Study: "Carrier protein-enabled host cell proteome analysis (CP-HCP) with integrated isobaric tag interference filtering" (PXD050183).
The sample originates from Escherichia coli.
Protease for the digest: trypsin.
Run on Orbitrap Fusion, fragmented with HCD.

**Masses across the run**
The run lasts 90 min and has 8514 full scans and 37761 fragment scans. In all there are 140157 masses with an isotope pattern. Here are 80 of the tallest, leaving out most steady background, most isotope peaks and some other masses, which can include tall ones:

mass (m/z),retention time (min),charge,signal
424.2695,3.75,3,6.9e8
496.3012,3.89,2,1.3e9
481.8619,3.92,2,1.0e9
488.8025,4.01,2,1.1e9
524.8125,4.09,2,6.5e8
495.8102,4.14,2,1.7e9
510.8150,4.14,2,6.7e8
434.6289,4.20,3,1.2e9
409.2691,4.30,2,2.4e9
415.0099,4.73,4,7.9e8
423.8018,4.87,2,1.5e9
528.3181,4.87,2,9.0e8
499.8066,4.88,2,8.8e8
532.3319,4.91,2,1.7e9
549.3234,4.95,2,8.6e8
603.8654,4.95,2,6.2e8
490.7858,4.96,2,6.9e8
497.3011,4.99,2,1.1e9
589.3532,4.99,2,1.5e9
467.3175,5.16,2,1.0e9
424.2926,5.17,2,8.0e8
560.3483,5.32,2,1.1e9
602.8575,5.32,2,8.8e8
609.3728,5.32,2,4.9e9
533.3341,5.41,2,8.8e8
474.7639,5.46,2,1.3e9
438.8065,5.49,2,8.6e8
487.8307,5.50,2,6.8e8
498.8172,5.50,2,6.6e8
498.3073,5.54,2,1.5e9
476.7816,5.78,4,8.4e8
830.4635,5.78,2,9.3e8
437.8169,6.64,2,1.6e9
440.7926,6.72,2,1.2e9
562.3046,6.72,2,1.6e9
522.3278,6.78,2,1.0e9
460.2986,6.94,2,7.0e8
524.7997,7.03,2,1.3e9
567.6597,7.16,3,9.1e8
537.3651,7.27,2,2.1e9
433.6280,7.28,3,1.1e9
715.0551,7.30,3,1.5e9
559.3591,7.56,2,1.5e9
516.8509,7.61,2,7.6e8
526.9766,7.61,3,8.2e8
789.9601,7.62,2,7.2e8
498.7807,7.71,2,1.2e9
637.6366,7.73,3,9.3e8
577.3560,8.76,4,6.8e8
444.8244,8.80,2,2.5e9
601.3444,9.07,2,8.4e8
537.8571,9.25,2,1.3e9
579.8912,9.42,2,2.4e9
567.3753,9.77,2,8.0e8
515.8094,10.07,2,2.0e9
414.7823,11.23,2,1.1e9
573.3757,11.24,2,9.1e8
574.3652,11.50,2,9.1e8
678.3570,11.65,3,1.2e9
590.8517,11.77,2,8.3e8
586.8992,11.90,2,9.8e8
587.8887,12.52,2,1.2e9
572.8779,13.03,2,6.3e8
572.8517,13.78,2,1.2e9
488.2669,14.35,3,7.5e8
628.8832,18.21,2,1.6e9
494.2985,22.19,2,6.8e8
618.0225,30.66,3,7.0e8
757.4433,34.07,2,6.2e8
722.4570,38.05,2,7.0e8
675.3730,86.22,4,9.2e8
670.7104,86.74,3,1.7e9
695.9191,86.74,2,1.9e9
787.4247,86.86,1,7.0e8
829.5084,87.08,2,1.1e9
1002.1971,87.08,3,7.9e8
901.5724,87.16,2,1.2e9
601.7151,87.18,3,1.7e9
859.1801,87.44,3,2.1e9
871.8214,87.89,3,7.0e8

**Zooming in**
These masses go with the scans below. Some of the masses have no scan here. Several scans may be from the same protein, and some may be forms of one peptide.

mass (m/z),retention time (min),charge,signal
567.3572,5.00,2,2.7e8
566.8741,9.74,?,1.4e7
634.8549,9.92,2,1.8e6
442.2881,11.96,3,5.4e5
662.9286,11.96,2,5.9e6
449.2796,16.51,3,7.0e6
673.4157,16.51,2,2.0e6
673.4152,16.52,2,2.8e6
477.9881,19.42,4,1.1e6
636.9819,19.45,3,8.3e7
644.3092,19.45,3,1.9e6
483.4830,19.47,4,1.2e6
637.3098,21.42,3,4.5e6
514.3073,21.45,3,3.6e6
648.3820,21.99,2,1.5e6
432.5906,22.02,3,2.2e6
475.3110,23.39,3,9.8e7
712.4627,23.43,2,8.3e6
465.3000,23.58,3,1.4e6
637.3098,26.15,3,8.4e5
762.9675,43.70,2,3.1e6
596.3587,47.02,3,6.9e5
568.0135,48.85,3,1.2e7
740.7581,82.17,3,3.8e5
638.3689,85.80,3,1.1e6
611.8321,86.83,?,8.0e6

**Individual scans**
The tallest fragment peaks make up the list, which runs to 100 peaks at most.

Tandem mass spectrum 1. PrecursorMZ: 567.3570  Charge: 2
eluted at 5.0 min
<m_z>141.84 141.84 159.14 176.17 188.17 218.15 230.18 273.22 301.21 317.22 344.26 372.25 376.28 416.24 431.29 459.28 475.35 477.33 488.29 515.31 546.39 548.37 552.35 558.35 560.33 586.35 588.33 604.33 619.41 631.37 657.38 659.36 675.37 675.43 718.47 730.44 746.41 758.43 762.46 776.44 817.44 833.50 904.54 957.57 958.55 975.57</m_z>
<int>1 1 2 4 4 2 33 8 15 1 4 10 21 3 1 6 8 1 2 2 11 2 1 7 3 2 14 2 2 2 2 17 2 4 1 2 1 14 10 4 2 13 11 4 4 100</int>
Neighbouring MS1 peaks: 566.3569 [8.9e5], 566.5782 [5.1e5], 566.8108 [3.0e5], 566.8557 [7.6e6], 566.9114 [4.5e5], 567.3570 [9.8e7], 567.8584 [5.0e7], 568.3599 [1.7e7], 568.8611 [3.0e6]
Top hit: (tmt)-AASEAVK(tmt) (confident)
From: Small ribosomal subunit protein uS2 (rpsB, P0A7V2)
Assignments: y1 at 376.28, b5 at 659.36, b1 at 301.21, b4 at 588.33, b6 at 758.43, y6 at 833.50, y3 at 546.39, y5 at 762.46, b2 at 372.25, y2 at 475.35, a1 at 273.22, precursor-H2O++ at 558.35, b3 at 459.28, y4 at 675.43, a2 at 344.26, a4 at 560.33, a6 at 730.44, a5 at 631.37, a3 at 431.29

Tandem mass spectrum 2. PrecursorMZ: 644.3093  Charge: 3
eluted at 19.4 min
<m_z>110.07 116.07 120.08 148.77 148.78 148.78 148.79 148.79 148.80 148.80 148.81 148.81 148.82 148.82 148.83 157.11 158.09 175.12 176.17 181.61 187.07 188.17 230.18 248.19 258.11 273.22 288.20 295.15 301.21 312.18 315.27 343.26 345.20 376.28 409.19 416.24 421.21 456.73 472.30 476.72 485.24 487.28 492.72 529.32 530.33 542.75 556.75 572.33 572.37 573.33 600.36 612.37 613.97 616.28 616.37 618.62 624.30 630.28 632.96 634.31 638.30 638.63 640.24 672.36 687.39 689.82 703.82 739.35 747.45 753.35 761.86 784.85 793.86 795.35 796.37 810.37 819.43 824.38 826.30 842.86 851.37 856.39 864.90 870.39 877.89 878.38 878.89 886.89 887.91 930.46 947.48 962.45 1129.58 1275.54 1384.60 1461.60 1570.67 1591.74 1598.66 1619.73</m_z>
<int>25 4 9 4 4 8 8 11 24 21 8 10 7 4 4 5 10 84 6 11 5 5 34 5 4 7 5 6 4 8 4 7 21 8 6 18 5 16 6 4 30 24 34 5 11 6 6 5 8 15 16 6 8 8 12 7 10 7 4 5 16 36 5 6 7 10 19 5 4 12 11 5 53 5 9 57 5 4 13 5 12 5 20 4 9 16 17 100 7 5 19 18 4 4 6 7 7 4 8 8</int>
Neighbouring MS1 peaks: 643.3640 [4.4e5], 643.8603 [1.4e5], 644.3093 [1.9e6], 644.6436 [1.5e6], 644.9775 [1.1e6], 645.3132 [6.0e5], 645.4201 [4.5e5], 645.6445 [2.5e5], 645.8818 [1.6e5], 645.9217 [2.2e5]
Top hit: (tmt)-DAALSC(cam)DQFFVNHR with a sodium ion in place of a proton (+21.982 Da); the site is not settled (fairly confident)
From: Small ribosomal subunit protein uS2 (rpsB, P0A7V2)
Assignments: y1 at 175.12, y13++ at 793.86, precursor-NH3+++ at 638.63, immonium H at 110.07, b3 at 487.28, b1 at 345.20, y7 at 947.48, b2 at 416.24, b13++ at 878.89, b4 at 600.36, precursor-H2O+++ at 638.30, y1-NH3 at 158.09, immonium F at 120.08, b12 at 1619.73, y2 at 312.18, b5 at 687.39, y8++ at 542.75, y3-NH3 at 409.19, y5 at 672.36, y2-NH3 at 295.15, y7-NH3 at 930.46, y6 at 819.43, y13-H2O++ at 784.85, y1-H2O at 157.11, b13-NH3++ at 870.39, a12 at 1591.74

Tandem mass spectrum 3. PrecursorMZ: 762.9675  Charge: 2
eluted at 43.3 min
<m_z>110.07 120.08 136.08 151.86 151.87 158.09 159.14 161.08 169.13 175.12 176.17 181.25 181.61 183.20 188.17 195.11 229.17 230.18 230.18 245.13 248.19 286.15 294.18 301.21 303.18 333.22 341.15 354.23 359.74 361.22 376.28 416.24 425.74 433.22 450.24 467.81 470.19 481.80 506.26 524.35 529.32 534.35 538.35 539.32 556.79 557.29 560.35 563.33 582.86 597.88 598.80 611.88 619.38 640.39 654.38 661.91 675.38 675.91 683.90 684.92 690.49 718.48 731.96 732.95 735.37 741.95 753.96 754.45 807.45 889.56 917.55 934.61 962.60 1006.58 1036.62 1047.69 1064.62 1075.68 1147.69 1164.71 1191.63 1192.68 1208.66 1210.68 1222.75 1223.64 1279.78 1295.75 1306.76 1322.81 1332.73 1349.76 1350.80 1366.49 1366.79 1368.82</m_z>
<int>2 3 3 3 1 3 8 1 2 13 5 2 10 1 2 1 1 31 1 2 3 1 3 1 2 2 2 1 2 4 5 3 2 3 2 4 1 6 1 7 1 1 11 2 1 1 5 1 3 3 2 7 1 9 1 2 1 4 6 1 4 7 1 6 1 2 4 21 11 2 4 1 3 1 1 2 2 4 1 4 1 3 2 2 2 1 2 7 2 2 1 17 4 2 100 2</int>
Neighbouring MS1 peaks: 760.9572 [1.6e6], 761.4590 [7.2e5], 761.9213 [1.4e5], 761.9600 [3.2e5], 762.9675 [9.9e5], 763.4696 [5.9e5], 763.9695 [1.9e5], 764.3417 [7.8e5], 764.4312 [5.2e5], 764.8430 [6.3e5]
Top hit: (tmt)-MK(tmt)PFIFGAR (confident)
From: Small ribosomal subunit protein uS2 (rpsB, P0A7V2)
Assignments: precursor-NH3++ at 754.45, y1 at 175.12, b5++ at 538.35, y7 at 807.45, b7++ at 640.39, b2 at 718.48, b6++ at 611.88, b4++ at 481.80, y8 at 1164.71, b5 at 1075.68, a2 at 690.49, b8++ at 675.91, precursor-H2O++ at 753.96, b1 at 361.22, b8 at 1350.80, immonium F at 120.08, y8++ at 582.86, b4 at 962.60, y4-NH3 at 433.22, y1-NH3 at 158.09, y4 at 450.24, a5 at 1047.69, b7 at 1279.78, a1 at 333.22, b6 at 1222.75, y3 at 303.18, a8 at 1322.81, a4 at 934.61, y8-NH3 at 1147.69, y3-NH3 at 286.15, y5 at 563.33

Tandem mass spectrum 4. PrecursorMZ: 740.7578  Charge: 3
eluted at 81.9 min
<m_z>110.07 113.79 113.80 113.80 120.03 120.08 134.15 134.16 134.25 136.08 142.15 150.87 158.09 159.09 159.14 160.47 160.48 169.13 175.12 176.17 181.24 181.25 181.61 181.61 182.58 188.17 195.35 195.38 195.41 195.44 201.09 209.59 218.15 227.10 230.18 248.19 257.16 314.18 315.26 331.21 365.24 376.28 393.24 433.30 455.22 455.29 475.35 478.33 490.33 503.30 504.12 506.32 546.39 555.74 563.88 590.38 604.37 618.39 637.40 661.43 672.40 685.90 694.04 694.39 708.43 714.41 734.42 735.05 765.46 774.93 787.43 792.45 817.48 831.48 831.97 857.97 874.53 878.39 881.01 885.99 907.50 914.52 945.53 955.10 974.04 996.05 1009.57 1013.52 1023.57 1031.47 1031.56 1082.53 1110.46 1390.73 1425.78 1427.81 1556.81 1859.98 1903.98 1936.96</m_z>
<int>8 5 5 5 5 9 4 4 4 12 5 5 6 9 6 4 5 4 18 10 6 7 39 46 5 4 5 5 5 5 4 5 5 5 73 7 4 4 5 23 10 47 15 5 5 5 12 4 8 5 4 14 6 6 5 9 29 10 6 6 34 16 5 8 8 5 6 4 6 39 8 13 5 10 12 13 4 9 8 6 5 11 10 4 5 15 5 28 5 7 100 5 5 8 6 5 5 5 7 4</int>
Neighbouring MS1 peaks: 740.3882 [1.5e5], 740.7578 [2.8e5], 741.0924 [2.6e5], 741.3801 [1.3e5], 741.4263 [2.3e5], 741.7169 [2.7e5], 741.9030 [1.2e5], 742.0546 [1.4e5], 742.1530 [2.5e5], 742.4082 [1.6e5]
Top hit: (tmt)-YLMGVGK(tmt)PEDLVEGVR (confident)
From: Queuine tRNA-ribosyltransferase (tgt, P0A849)
Assignments: b10++ at 774.93, y6 at 672.40, b7++ at 604.37, y9 at 1013.52, y3 at 331.21, y1 at 175.12, y10++ at 685.90, b1 at 393.24, b2 at 506.32, y13++ at 792.45, y14++ at 857.97, immonium Y at 136.08, b11++ 13C at 831.97, y15++ at 914.52, a1 at 365.24, b11++ at 831.48, b13++ at 945.53, y7 at 787.43, b4 at 694.39, b12++ at 881.01, y1-NH3 at 158.09, b14++ at 974.04, y11 at 1427.81, internal PEDL at 455.22, y11++ at 714.41, b15++ at 1023.57, y3-NH3 at 314.18, y2-NH3 at 257.16, a2 at 478.33

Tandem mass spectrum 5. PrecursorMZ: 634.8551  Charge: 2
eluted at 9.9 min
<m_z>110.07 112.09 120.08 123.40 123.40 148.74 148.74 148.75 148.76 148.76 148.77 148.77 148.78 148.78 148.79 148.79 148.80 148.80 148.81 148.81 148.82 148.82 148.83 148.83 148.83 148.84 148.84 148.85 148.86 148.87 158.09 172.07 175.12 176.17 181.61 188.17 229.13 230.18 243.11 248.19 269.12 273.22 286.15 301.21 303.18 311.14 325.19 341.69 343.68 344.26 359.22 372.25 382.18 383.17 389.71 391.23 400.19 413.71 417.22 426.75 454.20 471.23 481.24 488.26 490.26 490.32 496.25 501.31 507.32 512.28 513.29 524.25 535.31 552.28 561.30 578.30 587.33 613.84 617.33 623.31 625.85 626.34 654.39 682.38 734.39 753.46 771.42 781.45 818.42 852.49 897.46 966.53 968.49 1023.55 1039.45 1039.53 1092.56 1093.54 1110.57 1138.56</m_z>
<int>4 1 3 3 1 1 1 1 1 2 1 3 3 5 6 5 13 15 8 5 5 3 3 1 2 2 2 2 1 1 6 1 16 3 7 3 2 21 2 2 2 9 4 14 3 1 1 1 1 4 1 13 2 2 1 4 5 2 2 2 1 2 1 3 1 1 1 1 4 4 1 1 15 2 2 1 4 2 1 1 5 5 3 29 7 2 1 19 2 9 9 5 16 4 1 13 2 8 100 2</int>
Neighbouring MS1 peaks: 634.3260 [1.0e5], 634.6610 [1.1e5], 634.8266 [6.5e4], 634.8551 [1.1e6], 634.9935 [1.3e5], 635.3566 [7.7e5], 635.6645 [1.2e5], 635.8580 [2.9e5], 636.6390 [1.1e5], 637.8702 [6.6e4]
Top hit: (tmt)-AAYFVANGAR (confident)
From: Ribonucleotide monophosphatase NagD (nagD, P0AF25)
Assignments: b4 at 682.38, b5 at 781.45, y9 at 968.49, y1 at 175.12, b3 at 535.31, b1 at 301.21, b2 at 372.25, y8 at 897.46, b6 at 852.49, y7 at 734.39, y1-NH3 at 158.09, y4-NH3 at 400.19, precursor-H2O++ at 625.85, b7 at 966.53, precursor-NH3++ at 626.34, b8 at 1023.55, y6 at 587.33, y3-NH3 at 286.15, a2 at 344.26, a3 at 507.32, y3 at 303.18, y5 at 488.26, a4 at 654.39, immonium F at 120.08, internal ANG at 243.11, internal AYF at 382.18, y5-NH3 at 471.23, a5 at 753.46, y2-NH3 at 229.13, y4 at 417.22, immonium R-NH3 at 112.09, internal AYFV at 481.24

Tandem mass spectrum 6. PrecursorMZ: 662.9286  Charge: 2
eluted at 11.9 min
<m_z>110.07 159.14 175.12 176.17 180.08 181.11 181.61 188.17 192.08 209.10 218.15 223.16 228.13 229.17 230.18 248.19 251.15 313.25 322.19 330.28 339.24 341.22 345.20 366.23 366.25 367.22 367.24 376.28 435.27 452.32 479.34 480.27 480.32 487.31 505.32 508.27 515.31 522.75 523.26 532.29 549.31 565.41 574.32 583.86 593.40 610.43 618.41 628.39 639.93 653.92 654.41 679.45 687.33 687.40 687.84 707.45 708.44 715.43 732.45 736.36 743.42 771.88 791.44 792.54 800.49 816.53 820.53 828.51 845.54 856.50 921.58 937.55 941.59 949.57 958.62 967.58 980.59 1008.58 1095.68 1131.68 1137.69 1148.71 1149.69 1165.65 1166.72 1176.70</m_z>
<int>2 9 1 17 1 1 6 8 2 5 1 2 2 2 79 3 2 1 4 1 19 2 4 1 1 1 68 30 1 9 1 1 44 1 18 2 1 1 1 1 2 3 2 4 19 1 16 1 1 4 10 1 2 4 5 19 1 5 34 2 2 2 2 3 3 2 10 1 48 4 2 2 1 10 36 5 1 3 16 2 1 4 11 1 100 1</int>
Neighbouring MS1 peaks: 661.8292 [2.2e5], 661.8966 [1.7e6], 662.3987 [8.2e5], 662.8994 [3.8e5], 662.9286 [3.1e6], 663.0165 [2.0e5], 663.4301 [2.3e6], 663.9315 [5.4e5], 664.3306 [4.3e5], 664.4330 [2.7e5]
Top hit: (tmt)-HIINLEK(tmt) (confident)
From: Small ribosomal subunit protein uS2 (rpsB, P0A7V2)
Assignments: b1 at 367.24, y5 at 845.54, b2 at 480.32, y6 at 958.62, y4 at 732.45, y1 at 376.28, a1 at 339.24, b3 at 593.40, b4 at 707.45, y2 at 505.32, y3 at 618.41, precursor-NH3++ at 654.41, b6 at 949.57, b5 at 820.53, a2 at 452.32, y4-NH3 at 715.43, precursor-H2O++ at 653.92, a5 at 792.54, a3 at 565.41, immonium H at 110.07, a6 at 921.58, a4 at 679.45, y5-NH3 at 828.51, y2-H2O at 487.31, y6-NH3 at 941.59

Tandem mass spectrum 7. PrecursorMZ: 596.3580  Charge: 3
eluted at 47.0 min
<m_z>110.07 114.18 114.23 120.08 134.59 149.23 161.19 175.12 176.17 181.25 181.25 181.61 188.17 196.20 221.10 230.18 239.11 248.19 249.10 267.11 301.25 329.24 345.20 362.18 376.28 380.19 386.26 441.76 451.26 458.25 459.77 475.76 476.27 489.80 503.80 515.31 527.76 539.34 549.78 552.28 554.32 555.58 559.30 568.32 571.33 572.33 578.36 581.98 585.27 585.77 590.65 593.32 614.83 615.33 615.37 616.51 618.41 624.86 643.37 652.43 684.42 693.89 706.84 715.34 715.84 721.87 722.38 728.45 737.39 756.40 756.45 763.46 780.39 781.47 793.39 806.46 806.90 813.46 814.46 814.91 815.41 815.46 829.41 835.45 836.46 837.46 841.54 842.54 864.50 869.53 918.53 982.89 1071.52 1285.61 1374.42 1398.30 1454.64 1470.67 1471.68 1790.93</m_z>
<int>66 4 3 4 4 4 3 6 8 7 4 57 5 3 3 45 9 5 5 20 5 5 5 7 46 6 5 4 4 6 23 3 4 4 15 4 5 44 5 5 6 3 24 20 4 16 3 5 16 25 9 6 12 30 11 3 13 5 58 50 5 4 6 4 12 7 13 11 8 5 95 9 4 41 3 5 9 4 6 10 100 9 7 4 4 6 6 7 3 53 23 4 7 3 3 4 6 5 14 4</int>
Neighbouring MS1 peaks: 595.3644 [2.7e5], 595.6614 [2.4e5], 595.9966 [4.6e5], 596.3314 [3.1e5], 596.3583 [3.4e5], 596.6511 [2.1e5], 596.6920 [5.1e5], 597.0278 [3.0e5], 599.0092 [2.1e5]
Top hit: (tmt)-VGEGALIHELYK(tmt) (confident)
From: Ribonucleotide monophosphatase NagD (nagD, P0AF25)
Assignments: b6 at 756.45, immonium H at 110.07, b5 at 643.37, b7 at 869.53, y3 at 652.43, y1 at 376.28, y2 at 539.34, y4 at 781.47, y5++ at 459.77, y5 at 918.53, b9++ at 568.32, b4 at 572.33, b8++ at 503.80, a5 at 615.37, a6 at 728.45, y4-H2O at 763.46, a7 at 841.54, b4-H2O at 554.32, a1 at 301.25, b10++ at 624.86, b1 at 329.24, b2 at 386.26, b3 at 515.31

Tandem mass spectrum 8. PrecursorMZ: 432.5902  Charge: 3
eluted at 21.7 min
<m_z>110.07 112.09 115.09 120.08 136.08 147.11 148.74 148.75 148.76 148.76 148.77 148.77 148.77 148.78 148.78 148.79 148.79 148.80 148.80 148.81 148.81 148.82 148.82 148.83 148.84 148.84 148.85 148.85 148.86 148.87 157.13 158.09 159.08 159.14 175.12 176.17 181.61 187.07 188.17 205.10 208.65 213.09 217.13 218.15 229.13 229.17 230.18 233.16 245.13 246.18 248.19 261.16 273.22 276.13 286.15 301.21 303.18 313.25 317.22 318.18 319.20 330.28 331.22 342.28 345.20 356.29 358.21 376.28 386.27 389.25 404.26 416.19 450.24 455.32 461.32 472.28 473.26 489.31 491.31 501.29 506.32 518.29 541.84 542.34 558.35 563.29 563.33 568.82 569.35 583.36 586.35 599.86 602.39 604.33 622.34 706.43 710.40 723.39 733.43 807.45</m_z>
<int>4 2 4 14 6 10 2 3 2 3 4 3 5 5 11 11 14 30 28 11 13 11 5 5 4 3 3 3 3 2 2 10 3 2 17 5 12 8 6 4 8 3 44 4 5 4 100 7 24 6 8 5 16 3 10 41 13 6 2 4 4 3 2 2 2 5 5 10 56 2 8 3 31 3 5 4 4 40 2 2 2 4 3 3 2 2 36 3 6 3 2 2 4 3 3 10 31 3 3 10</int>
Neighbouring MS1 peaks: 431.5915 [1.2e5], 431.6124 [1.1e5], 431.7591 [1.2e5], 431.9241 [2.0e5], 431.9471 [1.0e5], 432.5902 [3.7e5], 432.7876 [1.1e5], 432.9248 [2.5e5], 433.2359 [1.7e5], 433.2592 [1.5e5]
Relative to scan 3, this peptide measures about 229.17 Da lighter. The peaks in common include scan 3's y1, y3, y4, y5 and y7. Shifted by that mass: scan 3's b4 to 733.43.
Top hit: MK(tmt)PFIFGAR (confident)
From: Small ribosomal subunit protein uS2 (rpsB, P0A7V2)
Assignments: y5 at 563.33, y4 at 450.24, y6 at 710.40, y1 at 175.12, immonium F at 120.08, y3 at 303.18, y3-NH3 at 286.15, y1-NH3 at 158.09, y7 at 807.45, b4-H2O++ at 358.21, y2-NH3 at 229.13, internal IFG at 318.18, internal FGA at 276.13, b4 at 733.43, immonium R-NH3 at 112.09

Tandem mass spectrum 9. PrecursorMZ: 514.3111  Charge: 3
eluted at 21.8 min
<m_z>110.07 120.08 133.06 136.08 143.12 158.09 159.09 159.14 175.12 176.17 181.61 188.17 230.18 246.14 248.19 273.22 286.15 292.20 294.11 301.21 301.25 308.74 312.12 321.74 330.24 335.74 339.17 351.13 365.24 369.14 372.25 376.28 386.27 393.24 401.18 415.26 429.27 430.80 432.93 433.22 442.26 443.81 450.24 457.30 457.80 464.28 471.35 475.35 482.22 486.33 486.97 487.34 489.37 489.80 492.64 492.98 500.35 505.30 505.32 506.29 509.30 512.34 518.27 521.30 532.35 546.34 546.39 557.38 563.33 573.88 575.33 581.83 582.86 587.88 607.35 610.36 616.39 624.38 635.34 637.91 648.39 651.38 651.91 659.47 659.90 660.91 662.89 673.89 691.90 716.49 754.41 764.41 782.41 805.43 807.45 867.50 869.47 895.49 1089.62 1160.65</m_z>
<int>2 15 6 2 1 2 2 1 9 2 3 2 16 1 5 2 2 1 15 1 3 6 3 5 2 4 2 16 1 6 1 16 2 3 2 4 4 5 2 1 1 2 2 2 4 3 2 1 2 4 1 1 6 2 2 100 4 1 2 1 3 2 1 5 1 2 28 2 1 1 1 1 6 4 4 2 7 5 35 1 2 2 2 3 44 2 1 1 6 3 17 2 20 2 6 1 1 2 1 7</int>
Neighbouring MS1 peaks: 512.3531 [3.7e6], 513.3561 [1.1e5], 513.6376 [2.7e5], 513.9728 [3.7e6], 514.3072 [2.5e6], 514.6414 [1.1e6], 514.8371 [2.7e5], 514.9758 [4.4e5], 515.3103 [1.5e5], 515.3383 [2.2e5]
Against scan 3, this peptide measures about 15.99 Da heavier. The peaks in common include scan 3's y1, y4, y5, y7 and y8++. Shifted by that mass, divided by the ion's charge: that scan's b4++ to 489.80, b5++ to 546.34, b7++ to 648.39.
Top hit: (tmt)-M(ox)K(tmt)PFIFGAR (fairly confident)
From: Small ribosomal subunit protein uS2 (rpsB, P0A7V2)
Assignments: precursor-CH4SO+++ at 492.98, immonium F at 120.08, y1 at 175.12, y7 at 807.45, y8++ at 582.86, y1-NH3 at 158.09, b7++ at 648.39, b4++ at 489.80, b5++ at 546.34, y4 at 450.24, y3-NH3 at 286.15, y4-NH3 at 433.22, y5 at 563.33

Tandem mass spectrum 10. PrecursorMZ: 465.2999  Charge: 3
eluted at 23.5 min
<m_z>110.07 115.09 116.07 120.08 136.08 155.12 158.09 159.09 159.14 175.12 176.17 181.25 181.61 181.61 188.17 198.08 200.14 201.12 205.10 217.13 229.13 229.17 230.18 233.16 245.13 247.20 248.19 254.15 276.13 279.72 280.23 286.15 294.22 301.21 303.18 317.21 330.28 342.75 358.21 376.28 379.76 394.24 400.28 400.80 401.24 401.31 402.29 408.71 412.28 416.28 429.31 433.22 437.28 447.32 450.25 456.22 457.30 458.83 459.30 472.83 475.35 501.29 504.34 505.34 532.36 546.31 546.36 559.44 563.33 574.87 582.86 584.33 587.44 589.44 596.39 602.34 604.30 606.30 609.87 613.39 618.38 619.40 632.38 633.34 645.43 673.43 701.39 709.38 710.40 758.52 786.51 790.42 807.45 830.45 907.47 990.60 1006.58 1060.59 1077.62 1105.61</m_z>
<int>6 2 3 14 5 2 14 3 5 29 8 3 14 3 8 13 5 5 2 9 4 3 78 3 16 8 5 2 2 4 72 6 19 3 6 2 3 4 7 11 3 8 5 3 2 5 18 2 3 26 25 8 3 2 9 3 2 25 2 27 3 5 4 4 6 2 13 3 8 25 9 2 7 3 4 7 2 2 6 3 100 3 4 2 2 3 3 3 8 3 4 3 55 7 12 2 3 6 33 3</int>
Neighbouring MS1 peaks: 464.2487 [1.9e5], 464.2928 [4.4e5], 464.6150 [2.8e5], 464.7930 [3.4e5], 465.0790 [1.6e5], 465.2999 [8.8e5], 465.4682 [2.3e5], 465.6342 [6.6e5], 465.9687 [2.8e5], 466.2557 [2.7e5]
Relative to scan 8, the neutral mass is about 98.13 Da heavier. The peaks in common include that scan's y1, y3, y4, y5, y6 and y7.
Top hit: (tmt)-K(tmt)PFIFGAR (confident)
From: Small ribosomal subunit protein uS2 (rpsB, P0A7V2)
Assignments: y7 at 807.45, y1 at 175.12, b4++ at 472.83, b3++ at 416.28, b6++ at 574.87, immonium F at 120.08, y1-NH3 at 158.09, b5++ at 546.36, y4 at 450.25, y4-NH3 at 433.22, y6 at 710.40, y5 at 563.33, internal PFI at 358.21, b1 at 587.44, y3-NH3 at 286.15, y3 at 303.18, b2++ at 342.75, y2-NH3 at 229.13, y7-NH3 at 790.42, internal PFIFGA at 633.34, precursor-H2O+++ at 459.30, internal FGA at 276.13, y5-NH3 at 546.31

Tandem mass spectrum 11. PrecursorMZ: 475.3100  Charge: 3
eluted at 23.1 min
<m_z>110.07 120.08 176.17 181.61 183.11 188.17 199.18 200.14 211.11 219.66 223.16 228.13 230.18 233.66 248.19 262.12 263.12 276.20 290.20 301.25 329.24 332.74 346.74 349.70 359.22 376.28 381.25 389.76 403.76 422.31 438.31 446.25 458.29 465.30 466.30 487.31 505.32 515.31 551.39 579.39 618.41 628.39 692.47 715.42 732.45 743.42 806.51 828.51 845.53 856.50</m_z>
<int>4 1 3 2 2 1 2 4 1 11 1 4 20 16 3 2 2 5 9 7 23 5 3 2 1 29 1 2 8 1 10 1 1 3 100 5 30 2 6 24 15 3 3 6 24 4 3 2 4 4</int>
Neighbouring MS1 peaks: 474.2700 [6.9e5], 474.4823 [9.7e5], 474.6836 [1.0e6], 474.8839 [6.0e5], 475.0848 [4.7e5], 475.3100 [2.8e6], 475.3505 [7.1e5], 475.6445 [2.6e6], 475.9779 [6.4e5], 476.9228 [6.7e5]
Relative to scan 6, the neutral mass is about 99.07 Da heavier. The peaks in common include that scan's y1, y2, y3, y4 and y5. Moved by the same mass: that scan's b1 to 466.30 (b2 here), b2 to 579.39 (b3 here), b3 to 692.47 (b4 here), b4 to 806.51 (b5 here).
Top hit: (tmt)-VHIINLEK(tmt) (confident)
From: Small ribosomal subunit protein uS2 (rpsB, P0A7V2)
Assignments: b2 at 466.30, y2 at 505.32, y1 at 376.28, b3 at 579.39, y4 at 732.45, b1 at 329.24, b2++ at 233.66, y3 at 618.41, a2 at 438.31, b3++ at 290.20, b5++ at 403.76, a1 at 301.25, a3 at 551.39, y4-NH3 at 715.42, y2-H2O at 487.31, internal IN-CO at 200.14, immonium H at 110.07, y5 at 845.53, internal IN at 228.13, b4 at 692.47, b4++ at 346.74, b5 at 806.51, y5-NH3 at 828.51

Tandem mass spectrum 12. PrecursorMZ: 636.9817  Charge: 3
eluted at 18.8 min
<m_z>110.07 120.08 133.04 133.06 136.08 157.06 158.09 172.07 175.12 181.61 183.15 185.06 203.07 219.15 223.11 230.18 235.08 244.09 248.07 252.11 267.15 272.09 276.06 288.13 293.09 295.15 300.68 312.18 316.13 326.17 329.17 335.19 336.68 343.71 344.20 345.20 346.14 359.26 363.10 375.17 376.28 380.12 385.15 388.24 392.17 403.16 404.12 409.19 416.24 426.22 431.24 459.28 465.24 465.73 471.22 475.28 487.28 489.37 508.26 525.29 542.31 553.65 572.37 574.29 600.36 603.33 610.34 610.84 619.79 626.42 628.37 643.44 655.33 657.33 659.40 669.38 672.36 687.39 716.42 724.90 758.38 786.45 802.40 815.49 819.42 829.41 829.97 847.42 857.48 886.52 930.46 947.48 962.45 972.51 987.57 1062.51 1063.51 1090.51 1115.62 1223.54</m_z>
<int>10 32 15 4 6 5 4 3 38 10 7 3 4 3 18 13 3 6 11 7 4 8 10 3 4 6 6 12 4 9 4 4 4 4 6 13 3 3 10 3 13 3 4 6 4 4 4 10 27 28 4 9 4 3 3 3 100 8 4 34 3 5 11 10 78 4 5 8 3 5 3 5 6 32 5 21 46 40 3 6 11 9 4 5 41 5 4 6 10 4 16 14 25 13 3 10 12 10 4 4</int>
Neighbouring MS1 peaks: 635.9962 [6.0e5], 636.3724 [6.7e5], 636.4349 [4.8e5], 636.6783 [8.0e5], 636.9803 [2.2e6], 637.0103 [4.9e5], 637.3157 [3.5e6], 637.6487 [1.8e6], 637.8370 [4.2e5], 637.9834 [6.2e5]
Relative to scan 2, this peptide measures about 21.98 Da lighter. The peaks in common include that scan's b3, b4, b5, y1, y2, y5, y6 and y7.
Top hit: (tmt)-DAALSC(cam)DQFFVNHR (confident)
From: Small ribosomal subunit protein uS2 (rpsB, P0A7V2)
Assignments: b3 at 487.28, b4 at 600.36, y5 at 672.36, y6 at 819.42, b5 at 687.39, y1 at 175.12, y4 at 525.29, immonium F at 120.08, y3 at 426.22, b2 at 416.24, b7 at 962.45, b5-H2O at 669.38, y7-NH3 at 930.46, immonium C(cam) at 133.04, y7 at 947.48, b1 at 345.20, y2 at 312.18, y8 13C at 1063.51, internal SC(cam) at 248.07, immonium H at 110.07, y8 at 1062.51, internal C(cam)D at 276.06, y3-NH3 at 409.19, internal SC(cam)D at 363.10, b8 at 1090.51, a3 at 459.28, internal NH at 252.11, a2 at 388.24, internal DQ at 244.09, b6 at 847.42, y5-NH3 at 655.33, y2-NH3 at 295.15, b6-H2O at 829.41, internal C(cam)DQ at 404.12, y5++ at 336.68, y4-NH3 at 508.26, y1-NH3 at 158.09, y6-NH3 at 802.40, y7-NH3++ at 465.73

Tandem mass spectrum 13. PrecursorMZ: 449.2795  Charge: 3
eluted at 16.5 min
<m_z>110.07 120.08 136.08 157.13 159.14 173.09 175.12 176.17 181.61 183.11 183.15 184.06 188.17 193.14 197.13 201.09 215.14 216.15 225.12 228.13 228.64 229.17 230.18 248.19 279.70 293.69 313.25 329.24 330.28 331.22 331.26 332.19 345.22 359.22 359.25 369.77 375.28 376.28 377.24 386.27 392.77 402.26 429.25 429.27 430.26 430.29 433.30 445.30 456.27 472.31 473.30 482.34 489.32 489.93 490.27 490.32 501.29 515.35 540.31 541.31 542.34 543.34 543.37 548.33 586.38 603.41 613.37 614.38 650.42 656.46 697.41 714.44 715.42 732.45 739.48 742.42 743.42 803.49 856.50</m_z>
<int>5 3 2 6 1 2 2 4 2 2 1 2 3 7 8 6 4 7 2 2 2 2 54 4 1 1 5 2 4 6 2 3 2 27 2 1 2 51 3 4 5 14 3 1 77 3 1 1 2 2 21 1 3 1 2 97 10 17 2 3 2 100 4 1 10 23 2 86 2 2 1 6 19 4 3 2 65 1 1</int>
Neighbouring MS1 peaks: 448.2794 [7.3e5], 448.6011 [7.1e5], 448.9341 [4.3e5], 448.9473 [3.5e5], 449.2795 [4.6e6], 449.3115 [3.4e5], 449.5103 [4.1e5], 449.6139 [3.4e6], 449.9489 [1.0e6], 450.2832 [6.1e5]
Top hit: (tmt)-EALAELNK(tmt) (confident)
From: Small ribosomal subunit protein uS2 (rpsB, P0A7V2)
Assignments: b3 at 543.34, y2 at 490.32, b4 at 614.38, b2 at 430.26, b5 at 743.42, y1 at 376.28, b1 at 359.22, y3 at 603.41, y2-NH3 at 473.30, y4-NH3 at 715.42, a3 at 515.35, a2 at 402.26, y3-NH3 at 586.38, a1 at 331.22, y4-H2O at 714.44, y4 at 732.45, y2-H2O at 472.31, y1-NH3 at 359.25, b6 at 856.50, y3-NH3++ at 293.69, y5 at 803.49

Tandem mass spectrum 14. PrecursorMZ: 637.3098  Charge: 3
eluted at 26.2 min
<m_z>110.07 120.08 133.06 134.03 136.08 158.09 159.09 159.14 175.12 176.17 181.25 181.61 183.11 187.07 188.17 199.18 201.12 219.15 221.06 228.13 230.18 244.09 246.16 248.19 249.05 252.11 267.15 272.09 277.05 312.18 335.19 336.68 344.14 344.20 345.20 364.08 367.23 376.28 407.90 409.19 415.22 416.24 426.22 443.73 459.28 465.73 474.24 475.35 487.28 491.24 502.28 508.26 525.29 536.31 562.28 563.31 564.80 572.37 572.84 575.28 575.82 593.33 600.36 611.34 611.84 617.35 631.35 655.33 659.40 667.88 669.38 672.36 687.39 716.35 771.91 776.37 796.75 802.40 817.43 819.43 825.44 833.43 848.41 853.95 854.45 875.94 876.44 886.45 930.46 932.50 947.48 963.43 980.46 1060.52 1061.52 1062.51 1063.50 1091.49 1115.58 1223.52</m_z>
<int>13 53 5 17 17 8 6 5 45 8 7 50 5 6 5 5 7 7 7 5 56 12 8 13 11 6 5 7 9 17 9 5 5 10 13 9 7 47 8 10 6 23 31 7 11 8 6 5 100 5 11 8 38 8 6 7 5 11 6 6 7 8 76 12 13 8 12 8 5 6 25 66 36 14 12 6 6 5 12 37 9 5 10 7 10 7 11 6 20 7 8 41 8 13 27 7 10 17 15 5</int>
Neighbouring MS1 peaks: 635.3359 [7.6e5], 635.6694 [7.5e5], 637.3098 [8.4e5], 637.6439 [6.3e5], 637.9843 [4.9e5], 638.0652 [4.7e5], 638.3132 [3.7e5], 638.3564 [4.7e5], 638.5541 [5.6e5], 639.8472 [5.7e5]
Top hit: unknown

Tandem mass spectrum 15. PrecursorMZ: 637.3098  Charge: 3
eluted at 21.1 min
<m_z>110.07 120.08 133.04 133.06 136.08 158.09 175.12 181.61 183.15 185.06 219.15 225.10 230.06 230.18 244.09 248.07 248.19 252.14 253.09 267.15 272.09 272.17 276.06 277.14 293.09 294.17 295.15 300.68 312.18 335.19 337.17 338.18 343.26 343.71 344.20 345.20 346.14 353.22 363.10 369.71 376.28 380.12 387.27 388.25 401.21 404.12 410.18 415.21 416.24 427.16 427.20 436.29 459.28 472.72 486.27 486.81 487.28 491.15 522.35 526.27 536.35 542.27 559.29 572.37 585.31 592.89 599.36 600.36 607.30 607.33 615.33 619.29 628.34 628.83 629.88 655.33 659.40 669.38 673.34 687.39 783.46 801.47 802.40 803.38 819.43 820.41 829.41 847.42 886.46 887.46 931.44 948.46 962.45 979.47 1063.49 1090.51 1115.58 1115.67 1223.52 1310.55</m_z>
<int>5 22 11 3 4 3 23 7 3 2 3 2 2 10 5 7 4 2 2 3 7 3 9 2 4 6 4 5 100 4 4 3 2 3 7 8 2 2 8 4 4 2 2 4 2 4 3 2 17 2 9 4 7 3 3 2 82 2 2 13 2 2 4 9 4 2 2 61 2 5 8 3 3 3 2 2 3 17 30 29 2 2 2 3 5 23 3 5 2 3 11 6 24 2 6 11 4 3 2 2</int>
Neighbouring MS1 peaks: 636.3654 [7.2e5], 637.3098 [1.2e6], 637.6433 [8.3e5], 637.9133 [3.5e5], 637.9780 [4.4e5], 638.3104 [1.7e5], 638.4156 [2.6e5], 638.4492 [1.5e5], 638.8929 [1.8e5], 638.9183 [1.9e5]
Against scan 12, this peptide measures about 0.98 Da heavier. The peaks in common include that scan's b3, b4, b5, b6, b7, b8, y1 and y2. Shifted by that mass, divided by the ion's charge: that scan's y3 to 427.20, y4 to 526.27, y5 to 673.34, y5++ to 337.17, y6 to 820.41.
Top hit: (tmt)-DAALSC(cam)DQFFVN(deam)HR (confident)
From: Small ribosomal subunit protein uS2 (rpsB, P0A7V2)
Assignments: y2 at 312.18, b3 at 487.28, b4 at 600.36, y5 at 673.34, b5 at 687.39, b7 at 962.45, y1 at 175.12, y6 at 820.41, immonium F at 120.08, b5-H2O at 669.38, b2 at 416.24, y4 at 526.27, immonium C(cam) at 133.04, b8 at 1090.51, y7-NH3 at 931.44, internal C(cam)D at 276.06, y3 at 427.20, internal SC(cam)D at 363.10, internal SC(cam) at 248.07, a3 at 459.28, y8 at 1063.49, y7 at 948.46, y2-H2O at 294.17, immonium H at 110.07, b6 at 847.42, internal DQ at 244.09, a6 at 819.43, y2-NH3 at 295.15, internal C(cam)DQ at 404.12, y5++ at 337.17, b6-H2O at 829.41, y3-NH3 at 410.18, y1-NH3 at 158.09, y6-NH3 at 803.38, internal SC(cam)-H2O at 230.06, internal N(deam)H at 253.09, internal N(deam)H-CO at 225.10, y10 at 1310.55, internal SC(cam)DQ at 491.15, y9 at 1223.52

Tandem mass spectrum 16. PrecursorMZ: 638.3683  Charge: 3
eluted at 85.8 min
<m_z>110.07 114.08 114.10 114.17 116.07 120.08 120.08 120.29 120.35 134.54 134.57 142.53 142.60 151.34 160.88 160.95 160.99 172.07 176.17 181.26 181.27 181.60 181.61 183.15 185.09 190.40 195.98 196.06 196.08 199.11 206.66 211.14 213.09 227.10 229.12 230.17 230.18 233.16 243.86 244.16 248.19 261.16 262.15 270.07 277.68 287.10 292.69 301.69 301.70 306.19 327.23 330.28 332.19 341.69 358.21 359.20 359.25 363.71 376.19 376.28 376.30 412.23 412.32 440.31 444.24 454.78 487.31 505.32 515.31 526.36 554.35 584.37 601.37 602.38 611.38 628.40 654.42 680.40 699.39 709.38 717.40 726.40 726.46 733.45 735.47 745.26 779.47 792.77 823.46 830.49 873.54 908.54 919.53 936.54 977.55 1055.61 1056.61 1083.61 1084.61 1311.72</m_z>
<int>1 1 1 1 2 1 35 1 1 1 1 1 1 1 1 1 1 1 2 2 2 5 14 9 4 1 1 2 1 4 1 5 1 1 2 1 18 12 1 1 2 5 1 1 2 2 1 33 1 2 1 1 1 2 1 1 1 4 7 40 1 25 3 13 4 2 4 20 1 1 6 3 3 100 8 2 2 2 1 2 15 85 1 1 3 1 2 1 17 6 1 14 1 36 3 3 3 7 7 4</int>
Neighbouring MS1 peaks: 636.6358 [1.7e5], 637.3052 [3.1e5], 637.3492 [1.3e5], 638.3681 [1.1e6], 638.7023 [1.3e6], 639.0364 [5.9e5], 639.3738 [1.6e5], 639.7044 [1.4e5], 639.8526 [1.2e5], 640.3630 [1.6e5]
Top hit: (tmt)-PINGDPIFLDPEK(tmt) (confident)
From: Queuine tRNA-ribosyltransferase (tgt, P0A849)
Assignments: y3 at 602.38, b5 at 726.40, y1 at 376.28, b7 at 936.54, immonium F at 120.08, y3++ at 301.69, y2 at 505.32, b6 at 823.46, y4 at 717.40, a7 at 908.54, b2 at 440.31, internal IF-CO at 233.16, internal PI-CO at 183.15, b4 at 611.38, b8 13C at 1084.61, b8 at 1083.61, b3 at 554.35, y5 at 830.49, internal IF at 261.16, internal PI at 211.14, b10 at 1311.72, y2-H2O at 487.31, internal DP-CO at 185.09, internal PE-CO at 199.11, a2 at 412.32, y6 at 977.55, y3-H2O at 584.37, a8 13C at 1056.61, a8 at 1055.61, internal LD at 229.12, internal NGD at 287.10, b5-NH3 at 709.38, y4++ at 359.20, y4-H2O at 699.39, internal PE at 227.10, y2-H2O++ at 244.16, a3 at 526.36, internal DP at 213.09, y1-NH3 at 359.25, b1 at 327.23, internal NG at 172.07, b7-NH3 at 919.53, y3-H2O++ at 292.69

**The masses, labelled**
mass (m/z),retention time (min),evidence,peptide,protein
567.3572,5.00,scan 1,(tmt)-AASEAVK(tmt),rpsB
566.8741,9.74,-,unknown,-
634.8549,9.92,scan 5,(tmt)-AAYFVANGAR,nagD
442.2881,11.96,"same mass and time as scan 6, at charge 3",(tmt)-HIINLEK(tmt),rpsB
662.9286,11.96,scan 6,(tmt)-HIINLEK(tmt),rpsB
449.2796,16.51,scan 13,(tmt)-EALAELNK(tmt),rpsB
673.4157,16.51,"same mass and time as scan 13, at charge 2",(tmt)-EALAELNK(tmt),rpsB
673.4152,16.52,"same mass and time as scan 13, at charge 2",(tmt)-EALAELNK(tmt),rpsB
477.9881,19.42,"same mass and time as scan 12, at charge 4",(tmt)-DAALSC(cam)DQFFVNHR,rpsB
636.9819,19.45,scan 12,(tmt)-DAALSC(cam)DQFFVNHR,rpsB
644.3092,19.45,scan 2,(tmt)-DAALSC(cam)DQFFVNHR with a sodium ion in place of a proton (+21.982 Da); the site is not settled,rpsB
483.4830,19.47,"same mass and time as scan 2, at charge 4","(tmt)-DAALSC(cam)DQFFVNHR plus a sodium ion in place of a proton (+21.982 Da), site not determined",rpsB
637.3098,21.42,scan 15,(tmt)-DAALSC(cam)DQFFVN(deam)HR,rpsB
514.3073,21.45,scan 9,(tmt)-M(ox)K(tmt)PFIFGAR,rpsB
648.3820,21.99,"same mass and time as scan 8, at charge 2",MK(tmt)PFIFGAR,rpsB
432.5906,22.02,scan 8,MK(tmt)PFIFGAR,rpsB
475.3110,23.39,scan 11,(tmt)-VHIINLEK(tmt),rpsB
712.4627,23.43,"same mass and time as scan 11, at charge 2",(tmt)-VHIINLEK(tmt),rpsB
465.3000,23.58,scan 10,(tmt)-K(tmt)PFIFGAR,rpsB
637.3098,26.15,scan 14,unknown,-
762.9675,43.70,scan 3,(tmt)-MK(tmt)PFIFGAR,rpsB
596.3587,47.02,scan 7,(tmt)-VGEGALIHELYK(tmt),nagD
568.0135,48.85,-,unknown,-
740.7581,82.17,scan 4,(tmt)-YLMGVGK(tmt)PEDLVEGVR,tgt
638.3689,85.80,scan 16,(tmt)-PINGDPIFLDPEK(tmt),tgt
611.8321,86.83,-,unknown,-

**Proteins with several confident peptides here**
- Scans 1, 2, 3, 6, 8, 9, 10, 11, 12, 13 and 15: 7 peptides of Small ribosomal subunit protein uS2 (rpsB, P0A7V2). These scans cover residues 27-35, 38-45, 52-59 and 75-95 of its 241 residues.
- Scans 4 and 16: 2 peptides of Queuine tRNA-ribosyltransferase (tgt, P0A849). These scans cover residues 114-126 and 242-257 of its 375 residues.
- Scans 5 and 7: 2 peptides of Ribonucleotide monophosphatase NagD (nagD, P0AF25). These scans cover residues 90-101 and 130-139 of its 250 residues.